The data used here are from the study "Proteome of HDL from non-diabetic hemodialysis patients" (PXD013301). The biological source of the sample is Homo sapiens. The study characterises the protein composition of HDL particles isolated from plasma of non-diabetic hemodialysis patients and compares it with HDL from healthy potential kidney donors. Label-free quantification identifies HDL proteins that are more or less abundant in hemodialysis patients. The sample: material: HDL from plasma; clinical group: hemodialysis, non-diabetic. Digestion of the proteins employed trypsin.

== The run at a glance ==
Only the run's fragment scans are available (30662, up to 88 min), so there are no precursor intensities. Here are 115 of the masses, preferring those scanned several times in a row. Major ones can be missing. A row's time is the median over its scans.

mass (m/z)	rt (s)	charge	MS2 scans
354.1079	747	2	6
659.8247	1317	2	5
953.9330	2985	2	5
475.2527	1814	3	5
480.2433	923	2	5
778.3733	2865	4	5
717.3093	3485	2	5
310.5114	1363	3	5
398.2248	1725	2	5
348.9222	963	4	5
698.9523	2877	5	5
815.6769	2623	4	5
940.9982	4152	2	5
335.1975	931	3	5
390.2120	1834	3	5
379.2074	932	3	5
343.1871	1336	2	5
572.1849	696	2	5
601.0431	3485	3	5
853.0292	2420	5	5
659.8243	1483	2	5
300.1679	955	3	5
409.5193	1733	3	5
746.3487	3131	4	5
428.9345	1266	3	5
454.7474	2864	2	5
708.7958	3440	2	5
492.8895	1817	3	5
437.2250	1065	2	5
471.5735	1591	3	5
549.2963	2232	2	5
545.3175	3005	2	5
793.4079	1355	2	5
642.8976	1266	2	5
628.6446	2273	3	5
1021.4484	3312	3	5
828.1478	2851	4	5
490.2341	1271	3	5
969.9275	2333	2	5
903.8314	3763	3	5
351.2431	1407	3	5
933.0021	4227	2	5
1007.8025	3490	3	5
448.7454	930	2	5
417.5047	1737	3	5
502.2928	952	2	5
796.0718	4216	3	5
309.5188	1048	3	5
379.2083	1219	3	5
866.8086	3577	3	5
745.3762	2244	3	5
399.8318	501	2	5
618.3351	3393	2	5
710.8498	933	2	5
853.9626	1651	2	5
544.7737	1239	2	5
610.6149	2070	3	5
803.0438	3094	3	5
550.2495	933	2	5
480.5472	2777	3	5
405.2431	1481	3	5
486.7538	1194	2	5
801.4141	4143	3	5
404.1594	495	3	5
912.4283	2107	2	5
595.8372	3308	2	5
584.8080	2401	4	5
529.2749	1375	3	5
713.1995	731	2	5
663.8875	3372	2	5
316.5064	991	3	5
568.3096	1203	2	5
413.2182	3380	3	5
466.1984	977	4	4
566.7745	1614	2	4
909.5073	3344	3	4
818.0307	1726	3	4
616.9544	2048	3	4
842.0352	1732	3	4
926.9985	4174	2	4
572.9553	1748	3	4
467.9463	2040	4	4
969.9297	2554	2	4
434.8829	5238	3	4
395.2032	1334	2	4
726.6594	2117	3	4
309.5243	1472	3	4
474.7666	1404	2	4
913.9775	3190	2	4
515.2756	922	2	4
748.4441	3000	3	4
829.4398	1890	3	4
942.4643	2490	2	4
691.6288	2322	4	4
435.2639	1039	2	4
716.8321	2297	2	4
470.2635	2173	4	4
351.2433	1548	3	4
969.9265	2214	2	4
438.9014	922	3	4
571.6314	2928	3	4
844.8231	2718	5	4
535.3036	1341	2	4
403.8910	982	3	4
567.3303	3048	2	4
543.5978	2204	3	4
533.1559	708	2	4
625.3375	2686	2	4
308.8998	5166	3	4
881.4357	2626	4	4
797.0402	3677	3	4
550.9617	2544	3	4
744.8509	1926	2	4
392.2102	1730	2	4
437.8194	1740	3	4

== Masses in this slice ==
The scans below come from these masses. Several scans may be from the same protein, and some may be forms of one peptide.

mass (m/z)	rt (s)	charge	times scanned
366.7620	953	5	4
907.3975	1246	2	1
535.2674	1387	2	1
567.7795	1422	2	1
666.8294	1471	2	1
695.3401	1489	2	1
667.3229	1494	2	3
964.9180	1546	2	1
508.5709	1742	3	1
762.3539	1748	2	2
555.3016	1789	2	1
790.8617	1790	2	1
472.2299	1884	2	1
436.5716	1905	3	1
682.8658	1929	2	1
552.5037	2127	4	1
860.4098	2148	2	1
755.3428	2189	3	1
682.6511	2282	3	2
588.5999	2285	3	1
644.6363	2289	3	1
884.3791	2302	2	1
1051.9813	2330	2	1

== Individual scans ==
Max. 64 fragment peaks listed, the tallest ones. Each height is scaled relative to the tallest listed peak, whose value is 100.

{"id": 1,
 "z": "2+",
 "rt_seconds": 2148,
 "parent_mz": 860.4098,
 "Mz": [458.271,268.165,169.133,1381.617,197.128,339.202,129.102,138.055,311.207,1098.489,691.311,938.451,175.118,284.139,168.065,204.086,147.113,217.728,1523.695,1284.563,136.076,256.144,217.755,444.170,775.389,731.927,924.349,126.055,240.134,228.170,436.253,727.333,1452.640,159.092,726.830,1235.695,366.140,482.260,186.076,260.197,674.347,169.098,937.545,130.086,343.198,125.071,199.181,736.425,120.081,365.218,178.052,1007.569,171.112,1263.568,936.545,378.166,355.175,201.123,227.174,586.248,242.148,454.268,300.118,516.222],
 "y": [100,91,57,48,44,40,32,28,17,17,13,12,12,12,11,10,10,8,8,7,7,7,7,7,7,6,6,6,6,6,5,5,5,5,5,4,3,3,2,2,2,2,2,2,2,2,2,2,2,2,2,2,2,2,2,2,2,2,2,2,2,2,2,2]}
Assignment: PVAAPWC[+57.0215]YTTDPSVR (0.99)
Protein: Apolipoprotein(a) (LPA, P08519)
Peaks accounted for:
* 136.076 = immonium Y
* 159.092 = immonium W
* 169.098 = internal AP
* 169.133 = a2
* 171.112 = internal VA
* 175.118 = y1
* 197.128 = b2
* 240.134 = internal AAP
* 242.148 = internal VAA
* 256.144 = internal PW-CO
* 268.165 = b3
* 284.139 = internal PW
* 300.118 = internal DPS
* 311.207 = a4
* 339.202 = b4
* 355.175 = internal APW
* 436.253 = b5
* 444.170 = internal PWC[+57.0215]
* 458.271 = y4
* 674.347 = y6
* 691.311 = y11++
* 726.830 = y12++
* 727.333 = y12++ isotope
* 775.389 = y7
* 938.451 = y8
* 1098.489 = y9
* 1284.563 = y10
* 1381.617 = y11
* 1523.695 = y13

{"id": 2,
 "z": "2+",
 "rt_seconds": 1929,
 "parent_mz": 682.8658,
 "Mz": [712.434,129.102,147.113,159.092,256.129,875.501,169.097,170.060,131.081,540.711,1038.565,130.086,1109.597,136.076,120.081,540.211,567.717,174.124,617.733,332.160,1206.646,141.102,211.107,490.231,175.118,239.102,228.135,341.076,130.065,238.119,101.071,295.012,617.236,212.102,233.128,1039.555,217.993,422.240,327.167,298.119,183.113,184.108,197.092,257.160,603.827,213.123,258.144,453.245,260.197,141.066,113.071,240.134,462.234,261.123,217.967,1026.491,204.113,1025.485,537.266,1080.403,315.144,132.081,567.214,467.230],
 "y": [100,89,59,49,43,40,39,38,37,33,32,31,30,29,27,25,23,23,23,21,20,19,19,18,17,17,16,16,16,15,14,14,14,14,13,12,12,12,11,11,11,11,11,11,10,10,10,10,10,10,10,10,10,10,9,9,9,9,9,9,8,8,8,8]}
Assignment: [+57.0215]-TPAYYPNAGLIK (0.85)
Protein: Apolipoprotein(a) (LPA, P08519)
Peaks accounted for:
* 129.102 = y1-H2O
* 130.086 = y1-NH3
* 131.081 = a1
* 136.076 = immonium Y
* 147.113 = y1
* 228.135 = a2
* 238.119 = b2-H2O
* 256.129 = b2
* 260.197 = y2
* 327.167 = b3
* 332.160 = internal PAY
* 453.245 = internal PNAGL
* 462.234 = a4
* 490.231 = b4
* 603.827 = y11++
* 712.434 = y7
* 875.501 = y8
* 1038.565 = y9
* 1109.597 = y10
* 1206.646 = y11

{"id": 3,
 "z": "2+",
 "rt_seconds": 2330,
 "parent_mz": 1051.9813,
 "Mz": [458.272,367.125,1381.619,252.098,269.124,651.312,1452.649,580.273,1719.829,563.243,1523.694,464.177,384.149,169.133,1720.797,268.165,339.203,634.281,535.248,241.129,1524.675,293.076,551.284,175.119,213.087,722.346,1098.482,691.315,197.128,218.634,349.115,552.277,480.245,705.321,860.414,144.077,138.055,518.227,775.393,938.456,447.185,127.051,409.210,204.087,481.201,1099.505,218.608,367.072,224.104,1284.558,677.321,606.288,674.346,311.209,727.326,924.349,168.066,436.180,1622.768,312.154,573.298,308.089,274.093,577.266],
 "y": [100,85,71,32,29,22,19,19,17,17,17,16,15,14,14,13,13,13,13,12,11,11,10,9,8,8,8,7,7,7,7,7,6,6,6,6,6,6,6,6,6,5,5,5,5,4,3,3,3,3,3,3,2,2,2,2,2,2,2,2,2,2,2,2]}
Assignment: none found

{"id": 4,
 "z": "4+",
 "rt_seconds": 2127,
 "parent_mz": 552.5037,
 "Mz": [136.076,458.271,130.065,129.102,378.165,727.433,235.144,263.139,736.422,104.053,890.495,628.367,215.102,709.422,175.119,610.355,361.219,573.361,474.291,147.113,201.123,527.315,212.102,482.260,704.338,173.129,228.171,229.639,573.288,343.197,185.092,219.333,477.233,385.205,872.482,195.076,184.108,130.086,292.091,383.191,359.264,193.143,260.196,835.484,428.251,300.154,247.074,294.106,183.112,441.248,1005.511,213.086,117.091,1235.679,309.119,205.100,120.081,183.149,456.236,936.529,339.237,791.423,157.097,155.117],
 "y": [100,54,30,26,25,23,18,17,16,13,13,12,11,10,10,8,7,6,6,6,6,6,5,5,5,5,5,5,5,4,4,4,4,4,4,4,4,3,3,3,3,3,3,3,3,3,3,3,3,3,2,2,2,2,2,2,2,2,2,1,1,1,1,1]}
Assignment: NPDAEIRPWC[+57.0215]YTMDPSVR (0.90)
Protein: Apolipoprotein(a) (LPA, P08519)
Peaks accounted for:
* 104.053 = immonium M
* 136.076 = immonium Y
* 175.119 = y1
* 184.108 = a2
* 195.076 = b2-NH3
* 212.102 = b2
* 229.639 = y4++
* 309.119 = b3-H2O
* 361.219 = y3
* 441.248 = y4-NH3
* 458.271 = y4
* 704.338 = y6

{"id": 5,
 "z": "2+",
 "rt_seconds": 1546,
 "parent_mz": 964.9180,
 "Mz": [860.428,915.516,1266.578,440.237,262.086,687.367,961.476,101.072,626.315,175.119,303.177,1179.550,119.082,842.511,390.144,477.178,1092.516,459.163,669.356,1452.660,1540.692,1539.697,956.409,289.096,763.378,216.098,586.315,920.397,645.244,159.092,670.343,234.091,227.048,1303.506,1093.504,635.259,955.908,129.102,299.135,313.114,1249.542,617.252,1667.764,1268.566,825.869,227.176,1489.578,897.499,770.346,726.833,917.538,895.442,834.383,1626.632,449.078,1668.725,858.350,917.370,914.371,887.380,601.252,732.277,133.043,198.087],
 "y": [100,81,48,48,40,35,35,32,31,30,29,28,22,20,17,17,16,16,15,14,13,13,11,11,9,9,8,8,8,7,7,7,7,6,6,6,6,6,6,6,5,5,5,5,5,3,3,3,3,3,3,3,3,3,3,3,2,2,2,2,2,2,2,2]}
Assignment: TC[+57.0215]QSWSSMTPHWHQR (0.99)
Protein: Apolipoprotein(a) (LPA, P08519)
Peaks accounted for:
* 101.072 = immonium Q
* 133.043 = immonium C(cam)
* 159.092 = immonium W
* 175.119 = y1
* 198.087 = internal QS-H2O
* 216.098 = internal QS
* 234.091 = a2
* 262.086 = b2
* 289.096 = internal C[+57.0215]Q
* 303.177 = y2
* 390.144 = b3
* 440.237 = y3
* 459.163 = b4-H2O
* 477.178 = b4
* 626.315 = y4
* 645.244 = b5-H2O
* 726.833 = y11++
* 732.277 = b6-H2O
* 763.378 = y5
* 770.346 = y12++
* 825.869 = y13-NH3++
* 834.383 = y13++
* 860.428 = y6
* 955.908 = precursor-H2O++
* 956.409 = precursor-NH3++
* 961.476 = y7
* 1092.516 = y8
* 1179.550 = y9
* 1249.542 = y10-NH3
* 1266.578 = y10
* 1303.506 = b11
* 1452.660 = y11
* 1539.697 = y12
* 1540.692 = y12 isotope
* 1667.764 = y13

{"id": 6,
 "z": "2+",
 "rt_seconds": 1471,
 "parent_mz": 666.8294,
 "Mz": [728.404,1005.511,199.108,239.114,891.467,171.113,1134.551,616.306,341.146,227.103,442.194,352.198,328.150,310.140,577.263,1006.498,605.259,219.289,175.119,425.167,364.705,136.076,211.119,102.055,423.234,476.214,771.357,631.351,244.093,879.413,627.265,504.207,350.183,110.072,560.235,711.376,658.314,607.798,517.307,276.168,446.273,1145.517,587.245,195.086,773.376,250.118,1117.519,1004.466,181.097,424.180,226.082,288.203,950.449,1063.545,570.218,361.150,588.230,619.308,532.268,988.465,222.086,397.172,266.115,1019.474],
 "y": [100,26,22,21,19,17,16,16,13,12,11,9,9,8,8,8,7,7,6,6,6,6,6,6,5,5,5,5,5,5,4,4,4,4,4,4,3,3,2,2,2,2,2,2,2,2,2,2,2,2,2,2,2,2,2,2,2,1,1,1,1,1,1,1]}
Assignment: TPENYPNAGLTR (0.99)
Protein: Apolipoprotein(a) (LPA, P08519)
Peaks accounted for:
* 102.055 = immonium E
* 136.076 = immonium Y
* 171.113 = a2
* 175.119 = y1
* 181.097 = b2-H2O
* 199.108 = b2
* 226.082 = internal EN-H2O
* 227.103 = internal PE
* 244.093 = internal EN
* 276.168 = y2
* 310.140 = b3-H2O
* 328.150 = b3
* 341.146 = internal PEN
* 364.705 = y7++
* 424.180 = b4-H2O
* 425.167 = b4-NH3
* 442.194 = b4
* 446.273 = y4
* 504.207 = internal PENY
* 517.307 = y5
* 577.263 = a5
* 587.245 = b5-H2O
* 588.230 = b5-NH3
* 605.259 = b5
* 607.798 = y11-NH3++
* 616.306 = y11++
* 631.351 = y6
* 658.314 = precursor-NH3++
* 711.376 = y7-NH3
* 728.404 = y7
* 891.467 = y8
* 1005.511 = y9
* 1117.519 = y10-NH3
* 1134.551 = y10

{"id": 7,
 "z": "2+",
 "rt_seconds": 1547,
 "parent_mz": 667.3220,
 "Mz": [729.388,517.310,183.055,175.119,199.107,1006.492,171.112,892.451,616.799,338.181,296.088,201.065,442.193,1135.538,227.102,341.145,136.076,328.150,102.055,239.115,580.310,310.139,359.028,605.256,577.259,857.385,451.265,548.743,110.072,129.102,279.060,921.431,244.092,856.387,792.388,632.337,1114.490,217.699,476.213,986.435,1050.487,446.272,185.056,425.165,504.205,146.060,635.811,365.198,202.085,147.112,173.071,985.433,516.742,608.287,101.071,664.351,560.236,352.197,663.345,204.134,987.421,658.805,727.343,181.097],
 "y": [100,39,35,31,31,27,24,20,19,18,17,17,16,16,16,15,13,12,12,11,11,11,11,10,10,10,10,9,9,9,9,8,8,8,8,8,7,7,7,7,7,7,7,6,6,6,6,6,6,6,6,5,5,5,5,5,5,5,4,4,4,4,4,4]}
Relative to scan 6, this peptide measures about 0.99 Da heavier. Shared peaks include that scan's b2, b3, b4, b5, y1, y4 and y5. Shifted by that mass, divided by the ion's charge: that scan's y6 to 632.337, y7 to 729.388, y7++ to 365.198, y8 to 892.451, y9 to 1006.492.
Assignment: TPENYPN[+0.9840]AGLTR (0.99)
Protein: Apolipoprotein(a) (LPA, P08519)
Peaks accounted for:
* 102.055 = immonium E
* 136.076 = immonium Y
* 171.112 = a2
* 175.119 = y1
* 181.097 = b2-H2O
* 199.107 = b2
* 227.102 = internal PE
* 244.092 = internal EN
* 310.139 = b3-H2O
* 328.150 = b3
* 341.145 = internal PEN
* 365.198 = y7++
* 425.165 = b4-NH3
* 442.193 = b4
* 446.272 = y4
* 504.205 = internal PENY
* 517.310 = y5
* 577.259 = a5
* 605.256 = b5
* 608.287 = y11-NH3++
* 616.799 = y11++
* 632.337 = y6
* 658.805 = precursor-NH3++
* 729.388 = y7
* 892.451 = y8
* 1006.492 = y9
* 1135.538 = y10

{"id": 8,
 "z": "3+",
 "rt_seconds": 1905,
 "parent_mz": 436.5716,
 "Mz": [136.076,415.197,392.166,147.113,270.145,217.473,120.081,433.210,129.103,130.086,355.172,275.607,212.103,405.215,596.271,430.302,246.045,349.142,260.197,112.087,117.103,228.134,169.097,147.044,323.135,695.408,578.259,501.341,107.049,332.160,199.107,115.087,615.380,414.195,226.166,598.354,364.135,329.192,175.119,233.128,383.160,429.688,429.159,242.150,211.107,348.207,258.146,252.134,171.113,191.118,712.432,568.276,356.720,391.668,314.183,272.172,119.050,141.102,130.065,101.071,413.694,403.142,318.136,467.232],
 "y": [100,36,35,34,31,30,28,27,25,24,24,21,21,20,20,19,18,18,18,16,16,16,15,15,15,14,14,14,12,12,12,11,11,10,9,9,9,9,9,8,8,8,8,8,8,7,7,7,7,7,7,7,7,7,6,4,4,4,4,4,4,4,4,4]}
Against scan 2, this peptide measures about 57.02 Da lighter. Recurring here: scan 2's y1, y2 and y7. Moved by the same mass: that scan's b2 to 199.107, b3 to 270.145, b4 to 433.210.
Assignment: TPAYYPNAGLIK (0.99)
Protein: Apolipoprotein(a) (LPA, P08519)
Peaks accounted for:
* 129.103 = y1-H2O
* 130.086 = y1-NH3
* 136.076 = immonium Y
* 141.102 = internal PA-CO
* 147.113 = y1
* 169.097 = internal PA
* 171.113 = a2
* 199.107 = b2
* 212.103 = internal PN
* 242.150 = a3
* 252.134 = b3-H2O
* 260.197 = y2
* 270.145 = b3
* 332.160 = internal PAY
* 348.207 = y7-NH3++
* 356.720 = y7++
* 405.215 = a4
* 415.197 = b4-H2O
* 430.302 = y4
* 433.210 = b4
* 501.341 = y5
* 568.276 = a5
* 578.259 = b5-H2O
* 596.271 = b5
* 598.354 = y6-NH3
* 615.380 = y6
* 695.408 = y7-NH3
* 712.432 = y7

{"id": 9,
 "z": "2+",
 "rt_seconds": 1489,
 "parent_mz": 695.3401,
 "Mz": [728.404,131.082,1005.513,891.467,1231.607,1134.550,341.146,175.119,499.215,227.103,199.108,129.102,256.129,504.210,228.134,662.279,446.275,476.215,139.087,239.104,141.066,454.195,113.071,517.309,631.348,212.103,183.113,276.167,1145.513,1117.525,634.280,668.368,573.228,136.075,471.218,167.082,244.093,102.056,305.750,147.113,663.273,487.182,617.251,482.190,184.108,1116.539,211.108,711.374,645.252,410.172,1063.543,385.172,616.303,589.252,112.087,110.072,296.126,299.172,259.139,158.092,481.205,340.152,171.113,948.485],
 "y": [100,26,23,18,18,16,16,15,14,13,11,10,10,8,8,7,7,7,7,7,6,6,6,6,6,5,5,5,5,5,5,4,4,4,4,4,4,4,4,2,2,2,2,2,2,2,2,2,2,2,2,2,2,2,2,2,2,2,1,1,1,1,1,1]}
Against scan 6, this peptide measures about 57.02 Da heavier. The peaks in common include scan 6's y4, y5, y6, y7, y8, y9, y10 and y11++. Moved by the same mass: scan 6's b2 to 256.129, b3 to 385.172, b4 to 499.215, b5 to 662.279.
Assignment: [+57.0215]-TPENYPNAGLTR (0.60)
Protein: Apolipoprotein(a) (LPA, P08519), if the peptide is right
Peaks accounted for:
* 102.056 = immonium E
* 112.087 = immonium R-NH3
* 131.082 = a1
* 136.075 = immonium Y
* 158.092 = y1-NH3
* 171.113 = internal GL
* 175.119 = y1
* 184.108 = internal PN-CO
* 199.108 = internal PE-CO
* 212.103 = internal PN
* 227.103 = internal PE
* 228.134 = a2
* 244.093 = internal EN
* 256.129 = b2
* 259.139 = y2-NH3
* 276.167 = y2
* 341.146 = internal PEN
* 385.172 = b3
* 446.275 = y4
* 471.218 = a4
* 481.205 = b4-H2O
* 482.190 = b4-NH3
* 499.215 = b4
* 504.210 = internal PENY
* 517.309 = y5
* 616.303 = y11++
* 631.348 = y6
* 634.280 = a5
* 645.252 = b5-NH3
* 662.279 = b5
* 711.374 = y7-NH3
* 728.404 = y7
* 891.467 = y8
* 1005.513 = y9
* 1116.539 = y10-H2O
* 1117.525 = y10-NH3
* 1134.550 = y10
* 1231.607 = y11

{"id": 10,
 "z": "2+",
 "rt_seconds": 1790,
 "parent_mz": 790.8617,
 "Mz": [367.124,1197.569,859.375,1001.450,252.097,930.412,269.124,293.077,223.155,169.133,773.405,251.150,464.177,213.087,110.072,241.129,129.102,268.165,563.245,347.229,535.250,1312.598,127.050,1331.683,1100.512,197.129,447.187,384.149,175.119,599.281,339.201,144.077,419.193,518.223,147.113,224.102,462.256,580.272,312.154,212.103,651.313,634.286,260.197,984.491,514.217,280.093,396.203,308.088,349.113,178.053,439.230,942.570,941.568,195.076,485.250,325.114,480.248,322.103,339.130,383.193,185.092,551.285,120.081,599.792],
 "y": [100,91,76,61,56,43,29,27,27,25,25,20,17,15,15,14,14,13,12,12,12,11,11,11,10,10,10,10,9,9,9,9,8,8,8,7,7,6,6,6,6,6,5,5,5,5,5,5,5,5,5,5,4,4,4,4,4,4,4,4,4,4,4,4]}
Assignment: no confident match

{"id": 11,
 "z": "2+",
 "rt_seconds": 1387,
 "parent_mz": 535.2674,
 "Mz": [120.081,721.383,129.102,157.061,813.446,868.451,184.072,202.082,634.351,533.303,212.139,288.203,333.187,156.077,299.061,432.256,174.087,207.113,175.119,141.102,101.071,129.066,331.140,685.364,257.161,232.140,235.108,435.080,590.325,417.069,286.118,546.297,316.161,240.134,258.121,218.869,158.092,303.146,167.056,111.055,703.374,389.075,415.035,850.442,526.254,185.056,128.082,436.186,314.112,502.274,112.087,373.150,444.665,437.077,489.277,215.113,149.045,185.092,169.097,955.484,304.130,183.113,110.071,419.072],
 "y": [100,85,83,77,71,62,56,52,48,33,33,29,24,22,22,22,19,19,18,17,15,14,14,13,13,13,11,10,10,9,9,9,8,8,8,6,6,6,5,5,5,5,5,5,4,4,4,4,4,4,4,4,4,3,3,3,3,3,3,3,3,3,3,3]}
Assignment: [+57.0215]-GSFSTTVTGR (0.85)
Protein: Apolipoprotein(a) (LPA, P08519)
Peaks accounted for:
* 112.087 = immonium R-NH3
* 120.081 = immonium F
* 158.092 = y1-NH3
* 174.087 = a2
* 175.119 = y1
* 184.072 = b2-H2O
* 202.082 = b2
* 207.113 = internal SF-CO
* 215.113 = y2-NH3
* 232.140 = y2
* 235.108 = internal SF
* 316.161 = y3-NH3
* 331.140 = b3-H2O
* 333.187 = y3
* 432.256 = y4
* 436.186 = b4
* 533.303 = y5
* 634.351 = y6
* 703.374 = y7-H2O
* 721.383 = y7
* 850.442 = y8-H2O
* 868.451 = y8
* 955.484 = y9

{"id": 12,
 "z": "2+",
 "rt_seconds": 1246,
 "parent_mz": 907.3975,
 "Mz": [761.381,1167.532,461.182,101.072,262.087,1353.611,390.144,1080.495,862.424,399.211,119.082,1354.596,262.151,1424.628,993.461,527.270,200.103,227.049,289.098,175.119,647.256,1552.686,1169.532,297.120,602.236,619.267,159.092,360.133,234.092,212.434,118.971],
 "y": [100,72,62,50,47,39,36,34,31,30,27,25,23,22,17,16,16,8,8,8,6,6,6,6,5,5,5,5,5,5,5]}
Assignment: TC[+57.0215]QAWSSMTPHQHSR (0.99)
Protein: Apolipoprotein(a) (LPA, P08519) (or a close relative)
Peaks accounted for:
* 101.072 = immonium Q
* 159.092 = immonium W
* 175.119 = y1
* 200.103 = internal QA
* 234.092 = a2
* 262.087 = b2
* 262.151 = y2
* 289.098 = internal C[+57.0215]Q
* 360.133 = internal C[+57.0215]QA
* 390.144 = b3
* 399.211 = y3
* 461.182 = b4
* 527.270 = y4
* 619.267 = a5
* 647.256 = b5
* 761.381 = y6
* 862.424 = y7
* 993.461 = y8
* 1080.495 = y9
* 1167.532 = y10
* 1353.611 = y11
* 1424.628 = y12
* 1552.686 = y13

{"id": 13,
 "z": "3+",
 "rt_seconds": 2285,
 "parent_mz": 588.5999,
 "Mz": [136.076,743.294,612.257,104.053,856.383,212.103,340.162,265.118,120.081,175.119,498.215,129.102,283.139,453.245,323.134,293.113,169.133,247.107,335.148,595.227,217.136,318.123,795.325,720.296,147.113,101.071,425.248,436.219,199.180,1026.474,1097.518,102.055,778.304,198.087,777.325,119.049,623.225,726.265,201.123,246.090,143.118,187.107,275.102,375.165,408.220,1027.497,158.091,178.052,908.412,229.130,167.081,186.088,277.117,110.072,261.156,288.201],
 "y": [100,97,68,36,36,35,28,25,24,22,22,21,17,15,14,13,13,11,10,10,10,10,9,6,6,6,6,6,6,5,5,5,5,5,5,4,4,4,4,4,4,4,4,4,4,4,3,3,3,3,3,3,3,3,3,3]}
Assignment: EYYPNAGLIMNYC[+57.0215]R (0.99)
Protein: Apolipoprotein(a) (LPA, P08519)
Peaks accounted for:
* 102.055 = a1
* 104.053 = immonium M
* 136.076 = immonium Y
* 158.091 = y1-NH3
* 175.119 = y1
* 186.088 = internal NA
* 212.103 = internal PN
* 246.090 = internal MN
* 265.118 = a2
* 275.102 = b2-H2O
* 283.139 = internal PNA
* 293.113 = b2
* 318.123 = y2-NH3
* 335.148 = y2
* 340.162 = internal PNAG
* 375.165 = internal YPN
* 453.245 = internal PNAGL
* 498.215 = y3
* 595.227 = y4-NH3
* 612.257 = y4
* 720.296 = b6-H2O
* 726.265 = y5-NH3
* 743.294 = y5
* 777.325 = b7-H2O
* 778.304 = b7-NH3
* 795.325 = b7
* 856.383 = y6
* 908.412 = b8
* 1026.474 = y8
* 1097.518 = y9

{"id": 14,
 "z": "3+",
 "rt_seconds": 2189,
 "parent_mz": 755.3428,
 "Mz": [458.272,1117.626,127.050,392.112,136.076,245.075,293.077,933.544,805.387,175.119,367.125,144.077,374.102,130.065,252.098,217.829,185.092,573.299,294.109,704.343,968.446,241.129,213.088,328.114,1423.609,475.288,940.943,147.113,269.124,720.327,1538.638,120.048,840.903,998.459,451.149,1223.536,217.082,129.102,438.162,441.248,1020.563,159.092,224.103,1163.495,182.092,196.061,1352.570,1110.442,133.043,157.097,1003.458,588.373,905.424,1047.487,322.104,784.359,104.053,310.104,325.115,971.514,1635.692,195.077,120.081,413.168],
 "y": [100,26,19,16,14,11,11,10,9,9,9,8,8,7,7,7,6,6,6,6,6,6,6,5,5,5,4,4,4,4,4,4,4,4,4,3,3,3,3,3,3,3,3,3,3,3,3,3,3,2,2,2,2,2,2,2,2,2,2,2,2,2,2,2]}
Assignment: [+57.0215]-NPDAEIRPWC[+57.0215]YTMDPSVR (0.45)
Protein: Apolipoprotein(a) (LPA, P08519), if the peptide is right
Peaks accounted for:
* 104.053 = immonium M
* 133.043 = immonium C(cam)
* 136.076 = immonium Y
* 144.077 = a1
* 157.097 = internal PS-CO
* 159.092 = immonium W
* 175.119 = y1
* 185.092 = internal PS
* 213.088 = internal PD
* 241.129 = a2
* 252.098 = b2-NH3
* 269.124 = b2
* 367.125 = b3-NH3
* 413.168 = internal PDAE
* 438.162 = b4-NH3
* 441.248 = y4-NH3
* 458.272 = y4
* 573.299 = y5
* 704.343 = y6
* 784.359 = y12++
* 805.387 = y7
* 840.903 = y13++
* 905.424 = y14++
* 940.943 = y15++
* 968.446 = y8
* 998.459 = y16++

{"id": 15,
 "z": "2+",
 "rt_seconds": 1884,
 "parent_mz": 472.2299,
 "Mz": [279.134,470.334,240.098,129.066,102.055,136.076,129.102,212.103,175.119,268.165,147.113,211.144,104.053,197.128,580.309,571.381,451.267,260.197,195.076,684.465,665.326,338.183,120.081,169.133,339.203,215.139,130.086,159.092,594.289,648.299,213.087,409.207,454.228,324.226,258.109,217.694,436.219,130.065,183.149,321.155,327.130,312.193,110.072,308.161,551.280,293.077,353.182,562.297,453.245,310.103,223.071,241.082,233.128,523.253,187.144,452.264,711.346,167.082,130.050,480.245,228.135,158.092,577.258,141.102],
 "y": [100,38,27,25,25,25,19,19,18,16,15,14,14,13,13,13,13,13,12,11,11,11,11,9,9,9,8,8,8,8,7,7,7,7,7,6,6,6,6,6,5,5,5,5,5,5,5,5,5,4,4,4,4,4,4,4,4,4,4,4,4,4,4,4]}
Assignment: NPDPVAAPY (0.98)
Protein: Apolipoprotein(a) (LPA, P08519)
Peaks accounted for:
* 136.076 = immonium Y
* 195.076 = b2-NH3
* 212.103 = b2
* 268.165 = internal PVA
* 279.134 = y2
* 310.103 = b3-NH3
* 327.130 = b3
* 339.203 = internal PVAA
* 409.207 = internal PDPV
* 480.245 = internal PDPVA
* 523.253 = b5
* 551.280 = internal PDPVAA
* 577.258 = b6-NH3
* 594.289 = b6
* 648.299 = b7-NH3
* 665.326 = b7

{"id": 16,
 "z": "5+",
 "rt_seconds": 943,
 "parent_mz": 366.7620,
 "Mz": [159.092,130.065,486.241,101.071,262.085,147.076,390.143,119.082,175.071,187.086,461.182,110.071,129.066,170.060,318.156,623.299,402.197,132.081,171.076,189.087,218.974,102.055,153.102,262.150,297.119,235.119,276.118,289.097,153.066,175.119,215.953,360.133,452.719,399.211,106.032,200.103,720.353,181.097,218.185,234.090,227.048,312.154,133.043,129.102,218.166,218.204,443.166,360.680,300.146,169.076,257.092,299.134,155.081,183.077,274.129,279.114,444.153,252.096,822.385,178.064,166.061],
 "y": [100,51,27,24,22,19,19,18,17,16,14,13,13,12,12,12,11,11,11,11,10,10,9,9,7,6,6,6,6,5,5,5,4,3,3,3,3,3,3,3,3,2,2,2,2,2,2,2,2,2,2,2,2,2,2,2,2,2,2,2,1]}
Relative to scan 12, this peptide measures about 15.99 Da heavier. The peaks in common include that scan's b2, b3, b4, y1, y2 and y3.
Assignment: TC[+57.0215]QAWSSM[+15.9949]TPHQHSR (0.90)
Protein: Apolipoprotein(a) (LPA, P08519) (or a close relative)
Peaks accounted for:
* 101.071 = immonium Q
* 110.071 = immonium H
* 133.043 = immonium C(cam)
* 159.092 = immonium W
* 175.119 = y1
* 234.090 = a2
* 262.085 = b2
* 262.150 = y2
* 360.133 = internal C[+57.0215]QA
* 390.143 = b3
* 399.211 = y3
* 443.166 = b4-H2O
* 444.153 = b4-NH3
* 461.182 = b4

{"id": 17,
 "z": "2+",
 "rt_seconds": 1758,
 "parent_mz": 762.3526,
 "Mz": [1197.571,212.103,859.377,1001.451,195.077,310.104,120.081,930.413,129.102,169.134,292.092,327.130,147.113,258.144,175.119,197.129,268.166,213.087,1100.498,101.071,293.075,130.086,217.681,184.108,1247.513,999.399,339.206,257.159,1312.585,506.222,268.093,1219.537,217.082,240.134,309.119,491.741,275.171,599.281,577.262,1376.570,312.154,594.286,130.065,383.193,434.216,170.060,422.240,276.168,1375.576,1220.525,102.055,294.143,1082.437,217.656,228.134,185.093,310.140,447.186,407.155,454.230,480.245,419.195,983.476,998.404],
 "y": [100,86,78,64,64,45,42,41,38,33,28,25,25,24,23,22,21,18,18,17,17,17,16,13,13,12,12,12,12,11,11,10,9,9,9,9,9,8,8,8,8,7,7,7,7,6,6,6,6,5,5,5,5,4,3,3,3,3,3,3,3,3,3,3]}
Against scan 15, this peptide measures about 580.25 Da heavier. The peaks in common include scan 15's b2, b3 and b6. Moved by the same mass: that scan's y2 to 859.377 (y6 here).
Assignment: NPDPVAAPYC[+57.0215]YTR (0.99)
Protein: Apolipoprotein(a) (LPA, P08519)
Peaks accounted for:
* 169.134 = internal PV-CO
* 175.119 = y1
* 184.108 = a2
* 185.093 = internal PD-CO
* 195.077 = b2-NH3
* 197.129 = internal PV
* 212.103 = b2
* 213.087 = internal PD
* 240.134 = internal AAP
* 268.166 = internal PVA
* 276.168 = y2
* 309.119 = b3-H2O
* 310.104 = b3-NH3
* 310.140 = internal PDP
* 312.154 = internal DPV
* 327.130 = b3
* 383.193 = internal DPVA
* 407.155 = b4-NH3
* 480.245 = internal PDPVA
* 506.222 = b5-NH3
* 577.262 = b6-NH3
* 594.286 = b6
* 859.377 = y6
* 930.413 = y7
* 1001.451 = y8
* 1197.571 = y10

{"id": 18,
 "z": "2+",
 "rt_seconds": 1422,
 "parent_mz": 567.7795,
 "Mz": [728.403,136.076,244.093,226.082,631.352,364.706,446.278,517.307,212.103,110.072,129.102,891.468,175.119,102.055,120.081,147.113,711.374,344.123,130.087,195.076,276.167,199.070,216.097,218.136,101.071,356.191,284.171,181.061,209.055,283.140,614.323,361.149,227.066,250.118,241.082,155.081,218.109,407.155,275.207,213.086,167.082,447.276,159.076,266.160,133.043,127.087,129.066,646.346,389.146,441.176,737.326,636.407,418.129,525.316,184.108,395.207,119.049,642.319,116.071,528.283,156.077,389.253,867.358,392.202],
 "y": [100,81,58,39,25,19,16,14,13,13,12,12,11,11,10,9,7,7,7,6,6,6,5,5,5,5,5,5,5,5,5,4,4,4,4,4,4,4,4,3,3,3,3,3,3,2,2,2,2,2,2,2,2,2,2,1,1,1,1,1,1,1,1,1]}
Against scan 6, this peptide measures about 198.10 Da lighter. Recurring here: scan 6's y1, y2, y5, y6, y7, y7++ and y8. Moved by the same mass: that scan's b4 to 244.093 (b2 here), b5 to 407.155 (b3 here).
Assignment: ENYPNAGLTR (0.99)
Protein: Apolipoprotein(a) (LPA, P08519)
Peaks accounted for:
* 101.071 = internal AG-CO
* 102.055 = a1
* 129.066 = internal AG
* 136.076 = immonium Y
* 175.119 = y1
* 184.108 = internal PN-CO
* 212.103 = internal PN
* 216.097 = a2
* 226.082 = b2-H2O
* 227.066 = b2-NH3
* 244.093 = b2
* 276.167 = y2
* 283.140 = internal PNA
* 356.191 = y7-NH3++
* 364.706 = y7++
* 389.146 = b3-H2O
* 389.253 = y3
* 407.155 = b3
* 517.307 = y5
* 614.323 = y6-NH3
* 631.352 = y6
* 711.374 = y7-NH3
* 728.403 = y7
* 891.468 = y8

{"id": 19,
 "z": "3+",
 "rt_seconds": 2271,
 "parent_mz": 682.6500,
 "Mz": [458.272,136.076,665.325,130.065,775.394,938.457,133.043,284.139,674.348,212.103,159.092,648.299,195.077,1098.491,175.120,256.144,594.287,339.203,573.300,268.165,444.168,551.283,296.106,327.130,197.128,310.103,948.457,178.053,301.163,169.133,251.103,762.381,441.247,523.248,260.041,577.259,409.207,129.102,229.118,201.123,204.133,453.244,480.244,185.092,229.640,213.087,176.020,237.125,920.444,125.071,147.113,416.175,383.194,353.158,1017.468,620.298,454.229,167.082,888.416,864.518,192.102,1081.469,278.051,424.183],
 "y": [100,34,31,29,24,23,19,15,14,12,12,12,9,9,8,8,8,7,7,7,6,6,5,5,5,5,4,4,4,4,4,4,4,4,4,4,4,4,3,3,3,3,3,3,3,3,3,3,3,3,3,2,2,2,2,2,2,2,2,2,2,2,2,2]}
Compared with scan 1, the neutral mass is about 326.12 Da heavier. Recurring here: scan 1's y1, y4, y6, y7, y8 and y9. Moved by the same mass: scan 1's b2 to 523.248 (b5 here), b3 to 594.287 (b6 here), b4 to 665.325 (b7 here), b5 to 762.381 (b8 here).
Assignment: NPDPVAAPWC[+57.0215]YTTDPSVR (0.99)
Protein: Apolipoprotein(a) (LPA, P08519)
Peaks accounted for:
* 133.043 = immonium C(cam)
* 136.076 = immonium Y
* 159.092 = immonium W
* 167.082 = internal PS-H2O
* 169.133 = internal PV-CO
* 175.120 = y1
* 185.092 = internal PS
* 195.077 = b2-NH3
* 197.128 = internal PV
* 212.103 = b2
* 213.087 = internal PD
* 229.640 = y4++
* 256.144 = internal PW-CO
* 268.165 = internal PVA
* 284.139 = internal PW
* 310.103 = b3-NH3
* 327.130 = b3
* 339.203 = internal PVAA
* 383.194 = internal DPVA
* 409.207 = internal PDPV
* 424.183 = b4
* 441.247 = y4-NH3
* 444.168 = internal PWC[+57.0215]
* 458.272 = y4
* 480.244 = internal PDPVA
* 523.248 = b5
* 551.283 = internal PDPVAA
* 573.300 = y5
* 577.259 = b6-NH3
* 594.287 = b6
* 648.299 = b7-NH3
* 665.325 = b7
* 674.348 = y6
* 762.381 = b8
* 775.394 = y7
* 920.444 = y8-H2O
* 938.457 = y8
* 948.457 = b9
* 1081.469 = y9-NH3
* 1098.491 = y9

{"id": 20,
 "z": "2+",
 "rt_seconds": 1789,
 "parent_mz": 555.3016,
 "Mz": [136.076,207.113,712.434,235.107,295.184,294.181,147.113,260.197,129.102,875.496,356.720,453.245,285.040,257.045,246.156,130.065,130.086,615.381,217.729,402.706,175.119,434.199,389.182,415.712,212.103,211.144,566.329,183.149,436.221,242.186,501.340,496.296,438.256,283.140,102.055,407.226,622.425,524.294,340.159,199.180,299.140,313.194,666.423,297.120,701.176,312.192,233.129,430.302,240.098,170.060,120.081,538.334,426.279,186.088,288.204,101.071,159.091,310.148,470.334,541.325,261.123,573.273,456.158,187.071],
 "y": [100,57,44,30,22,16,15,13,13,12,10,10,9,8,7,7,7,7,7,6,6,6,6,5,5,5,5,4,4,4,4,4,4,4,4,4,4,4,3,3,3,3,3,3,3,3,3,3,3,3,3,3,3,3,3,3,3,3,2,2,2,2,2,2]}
Against scan 8, this peptide measures about 198.10 Da lighter. Recurring here: that scan's y1, y2, y4, y5, y6, y7 and y7++. Moved by the same mass: scan 8's b4 to 235.107 (b2 here).
Assignment: AYYPNAGLIK (0.99)
Protein: Apolipoprotein(a) (LPA, P08519)
Peaks accounted for:
* 129.102 = y1-H2O
* 130.086 = y1-NH3
* 136.076 = immonium Y
* 147.113 = y1
* 186.088 = internal NA
* 207.113 = a2
* 212.103 = internal PN
* 233.129 = internal YP-CO
* 235.107 = b2
* 242.186 = y2-H2O
* 260.197 = y2
* 261.123 = internal YP
* 283.140 = internal PNA
* 340.159 = internal PNAG
* 356.720 = y7++
* 430.302 = y4
* 438.256 = y8++
* 453.245 = internal PNAGL
* 501.340 = y5
* 566.329 = internal PNAGLI
* 615.381 = y6
* 712.434 = y7
* 875.496 = y8

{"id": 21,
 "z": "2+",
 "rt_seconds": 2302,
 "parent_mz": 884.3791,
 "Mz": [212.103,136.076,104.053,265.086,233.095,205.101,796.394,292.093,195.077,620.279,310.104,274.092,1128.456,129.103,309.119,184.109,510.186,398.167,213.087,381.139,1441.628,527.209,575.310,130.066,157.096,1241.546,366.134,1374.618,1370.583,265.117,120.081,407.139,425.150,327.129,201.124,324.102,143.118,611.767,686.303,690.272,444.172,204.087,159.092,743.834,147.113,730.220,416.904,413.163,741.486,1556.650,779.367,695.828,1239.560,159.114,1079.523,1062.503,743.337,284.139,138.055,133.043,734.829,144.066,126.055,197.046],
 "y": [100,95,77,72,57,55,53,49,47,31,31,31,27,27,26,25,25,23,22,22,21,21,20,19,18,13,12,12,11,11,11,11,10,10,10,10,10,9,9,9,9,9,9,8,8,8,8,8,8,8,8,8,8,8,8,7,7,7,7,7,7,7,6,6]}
Assignment: NPDAEIRPWC[+57.0215]YTMD (0.99)
Protein: Apolipoprotein(a) (LPA, P08519)
Peaks accounted for:
* 104.053 = immonium M
* 133.043 = immonium C(cam)
* 136.076 = immonium Y
* 159.092 = immonium W
* 184.109 = a2
* 195.077 = b2-NH3
* 205.101 = internal TM-CO
* 212.103 = b2
* 213.087 = internal PD
* 233.095 = internal TM
* 265.086 = y2
* 265.117 = internal YT
* 284.139 = internal PW
* 309.119 = b3-H2O
* 310.104 = b3-NH3
* 324.102 = internal C[+57.0215]Y
* 327.129 = b3
* 366.134 = y3
* 381.139 = b4-NH3
* 398.167 = b4
* 407.139 = internal C[+57.0215]YT-H2O
* 425.150 = internal C[+57.0215]YT
* 444.172 = internal PWC[+57.0215]
* 510.186 = b5-NH3
* 527.209 = b5
* 611.767 = b10-NH3++
* 620.279 = b10++
* 743.337 = b12-H2O++
* 743.834 = b12-NH3++
* 779.367 = b7-NH3
* 796.394 = b7
* 1062.503 = b9-NH3
* 1079.523 = b9
* 1128.456 = y8
* 1239.560 = b10
* 1241.546 = y9
* 1370.583 = y10
* 1441.628 = y11
* 1556.650 = y12

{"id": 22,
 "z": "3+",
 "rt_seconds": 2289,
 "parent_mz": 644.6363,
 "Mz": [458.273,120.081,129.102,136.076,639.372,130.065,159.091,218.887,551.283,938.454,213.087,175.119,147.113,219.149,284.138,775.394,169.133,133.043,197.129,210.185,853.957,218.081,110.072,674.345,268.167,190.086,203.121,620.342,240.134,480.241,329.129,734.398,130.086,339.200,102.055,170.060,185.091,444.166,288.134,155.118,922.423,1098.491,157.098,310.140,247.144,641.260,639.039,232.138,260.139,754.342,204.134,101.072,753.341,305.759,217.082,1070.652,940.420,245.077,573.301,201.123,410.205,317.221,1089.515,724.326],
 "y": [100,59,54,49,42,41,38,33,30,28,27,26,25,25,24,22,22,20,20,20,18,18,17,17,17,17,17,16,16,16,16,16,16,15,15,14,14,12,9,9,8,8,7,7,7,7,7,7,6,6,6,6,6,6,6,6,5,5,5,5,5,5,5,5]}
Compared with scan 19, this peptide measures about 114.04 Da lighter. The peaks in common include scan 19's y1, y4, y5, y6, y7, y8 and y9. Moved by the same mass: scan 19's b3 to 213.087 (b2 here), b4 to 310.140 (b3 here), b6 to 480.241 (b5 here), b7 to 551.283 (b6 here).
Assignment: PDPVAAPWC[+57.0215]YTTDPSVR (0.99)
Protein: Apolipoprotein(a) (LPA, P08519)
Peaks accounted for:
* 133.043 = immonium C(cam)
* 136.076 = immonium Y
* 159.091 = immonium W
* 175.119 = y1
* 185.091 = a2
* 213.087 = b2
* 240.134 = internal AAP
* 268.167 = internal PVA
* 310.140 = b3
* 339.200 = internal PVAA
* 458.273 = y4
* 480.241 = b5
* 551.283 = b6
* 573.301 = y5
* 674.345 = y6
* 753.341 = y13-H2O++
* 775.394 = y7
* 938.454 = y8
* 1098.491 = y9

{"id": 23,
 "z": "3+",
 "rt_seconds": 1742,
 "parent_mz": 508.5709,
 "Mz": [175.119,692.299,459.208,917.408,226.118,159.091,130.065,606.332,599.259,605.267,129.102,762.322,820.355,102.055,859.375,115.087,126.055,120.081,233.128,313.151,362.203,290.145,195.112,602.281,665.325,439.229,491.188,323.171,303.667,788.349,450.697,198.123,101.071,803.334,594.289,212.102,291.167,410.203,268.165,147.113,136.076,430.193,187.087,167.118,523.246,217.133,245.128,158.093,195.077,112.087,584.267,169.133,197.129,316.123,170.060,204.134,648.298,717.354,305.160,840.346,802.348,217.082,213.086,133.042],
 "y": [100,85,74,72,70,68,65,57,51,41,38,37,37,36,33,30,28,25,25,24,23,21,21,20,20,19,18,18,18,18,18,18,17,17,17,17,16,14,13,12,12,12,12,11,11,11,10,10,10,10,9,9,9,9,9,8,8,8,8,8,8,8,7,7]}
The same neutral mass as scan 17, in a different charge state and at about the same time. Shared peaks include scan 17's b2, b6, y1 and y6.
Assignment: NPDPVAAPYC[+57.0215]YTR (0.99)
Protein: Apolipoprotein(a) (LPA, P08519)
Peaks accounted for:
* 112.087 = immonium R-NH3
* 133.042 = immonium C(cam)
* 136.076 = immonium Y
* 158.093 = y1-NH3
* 175.119 = y1
* 195.077 = b2-NH3
* 212.102 = b2
* 268.165 = internal PVA
* 430.193 = y6++
* 439.229 = y3
* 523.246 = b5
* 594.289 = b6
* 599.259 = y4
* 648.298 = b7-NH3
* 665.325 = b7
* 762.322 = y5
* 859.375 = y6

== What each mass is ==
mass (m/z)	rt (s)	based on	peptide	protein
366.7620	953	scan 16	TC[+57.0215]QAWSSM[+15.9949]TPHQHSR	LPA (or a close relative)
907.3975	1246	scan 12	TC[+57.0215]QAWSSMTPHQHSR	LPA (or a close relative)
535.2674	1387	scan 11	[+57.0215]-GSFSTTVTGR	LPA
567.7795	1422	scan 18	ENYPNAGLTR	LPA
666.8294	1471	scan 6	TPENYPNAGLTR	LPA
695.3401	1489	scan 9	[+57.0215]-TPENYPNAGLTR (uncertain)	LPA, if the peptide is right
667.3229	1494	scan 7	TPENYPN[+0.9840]AGLTR	LPA
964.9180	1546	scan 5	TC[+57.0215]QSWSSMTPHWHQR	LPA
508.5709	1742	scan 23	NPDPVAAPYC[+57.0215]YTR	LPA
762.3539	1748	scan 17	NPDPVAAPYC[+57.0215]YTR	LPA
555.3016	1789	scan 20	AYYPNAGLIK	LPA
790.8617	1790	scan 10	not assigned	-
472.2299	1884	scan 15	NPDPVAAPY	LPA
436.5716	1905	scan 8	TPAYYPNAGLIK	LPA
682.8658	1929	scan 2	[+57.0215]-TPAYYPNAGLIK	LPA
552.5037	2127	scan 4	NPDAEIRPWC[+57.0215]YTMDPSVR	LPA
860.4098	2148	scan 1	PVAAPWC[+57.0215]YTTDPSVR	LPA
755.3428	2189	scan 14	[+57.0215]-NPDAEIRPWC[+57.0215]YTMDPSVR (only a guess)	LPA, if the peptide is right
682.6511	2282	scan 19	NPDPVAAPWC[+57.0215]YTTDPSVR	LPA
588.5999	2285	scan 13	EYYPNAGLIMNYC[+57.0215]R	LPA
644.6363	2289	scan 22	PDPVAAPWC[+57.0215]YTTDPSVR	LPA
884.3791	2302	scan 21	NPDAEIRPWC[+57.0215]YTMD	LPA
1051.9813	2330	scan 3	not assigned	-

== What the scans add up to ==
- Scans 1, 2, 4, 5, 6, 7, 8, 11, 12, 13, 15, 16, 17, 18, 19, 20, 21, 22 and 23: 15 peptides of Apolipoprotein(a) (LPA, P08519). These scans cover residues 179-192, 877-889, 975-986, 991-1008, 1074-1100, 1105-1122 and 1178-1202 of its 2040 residues. 1 of the peptides could also come from a close relative. Scans 9 and 14 may belong here too.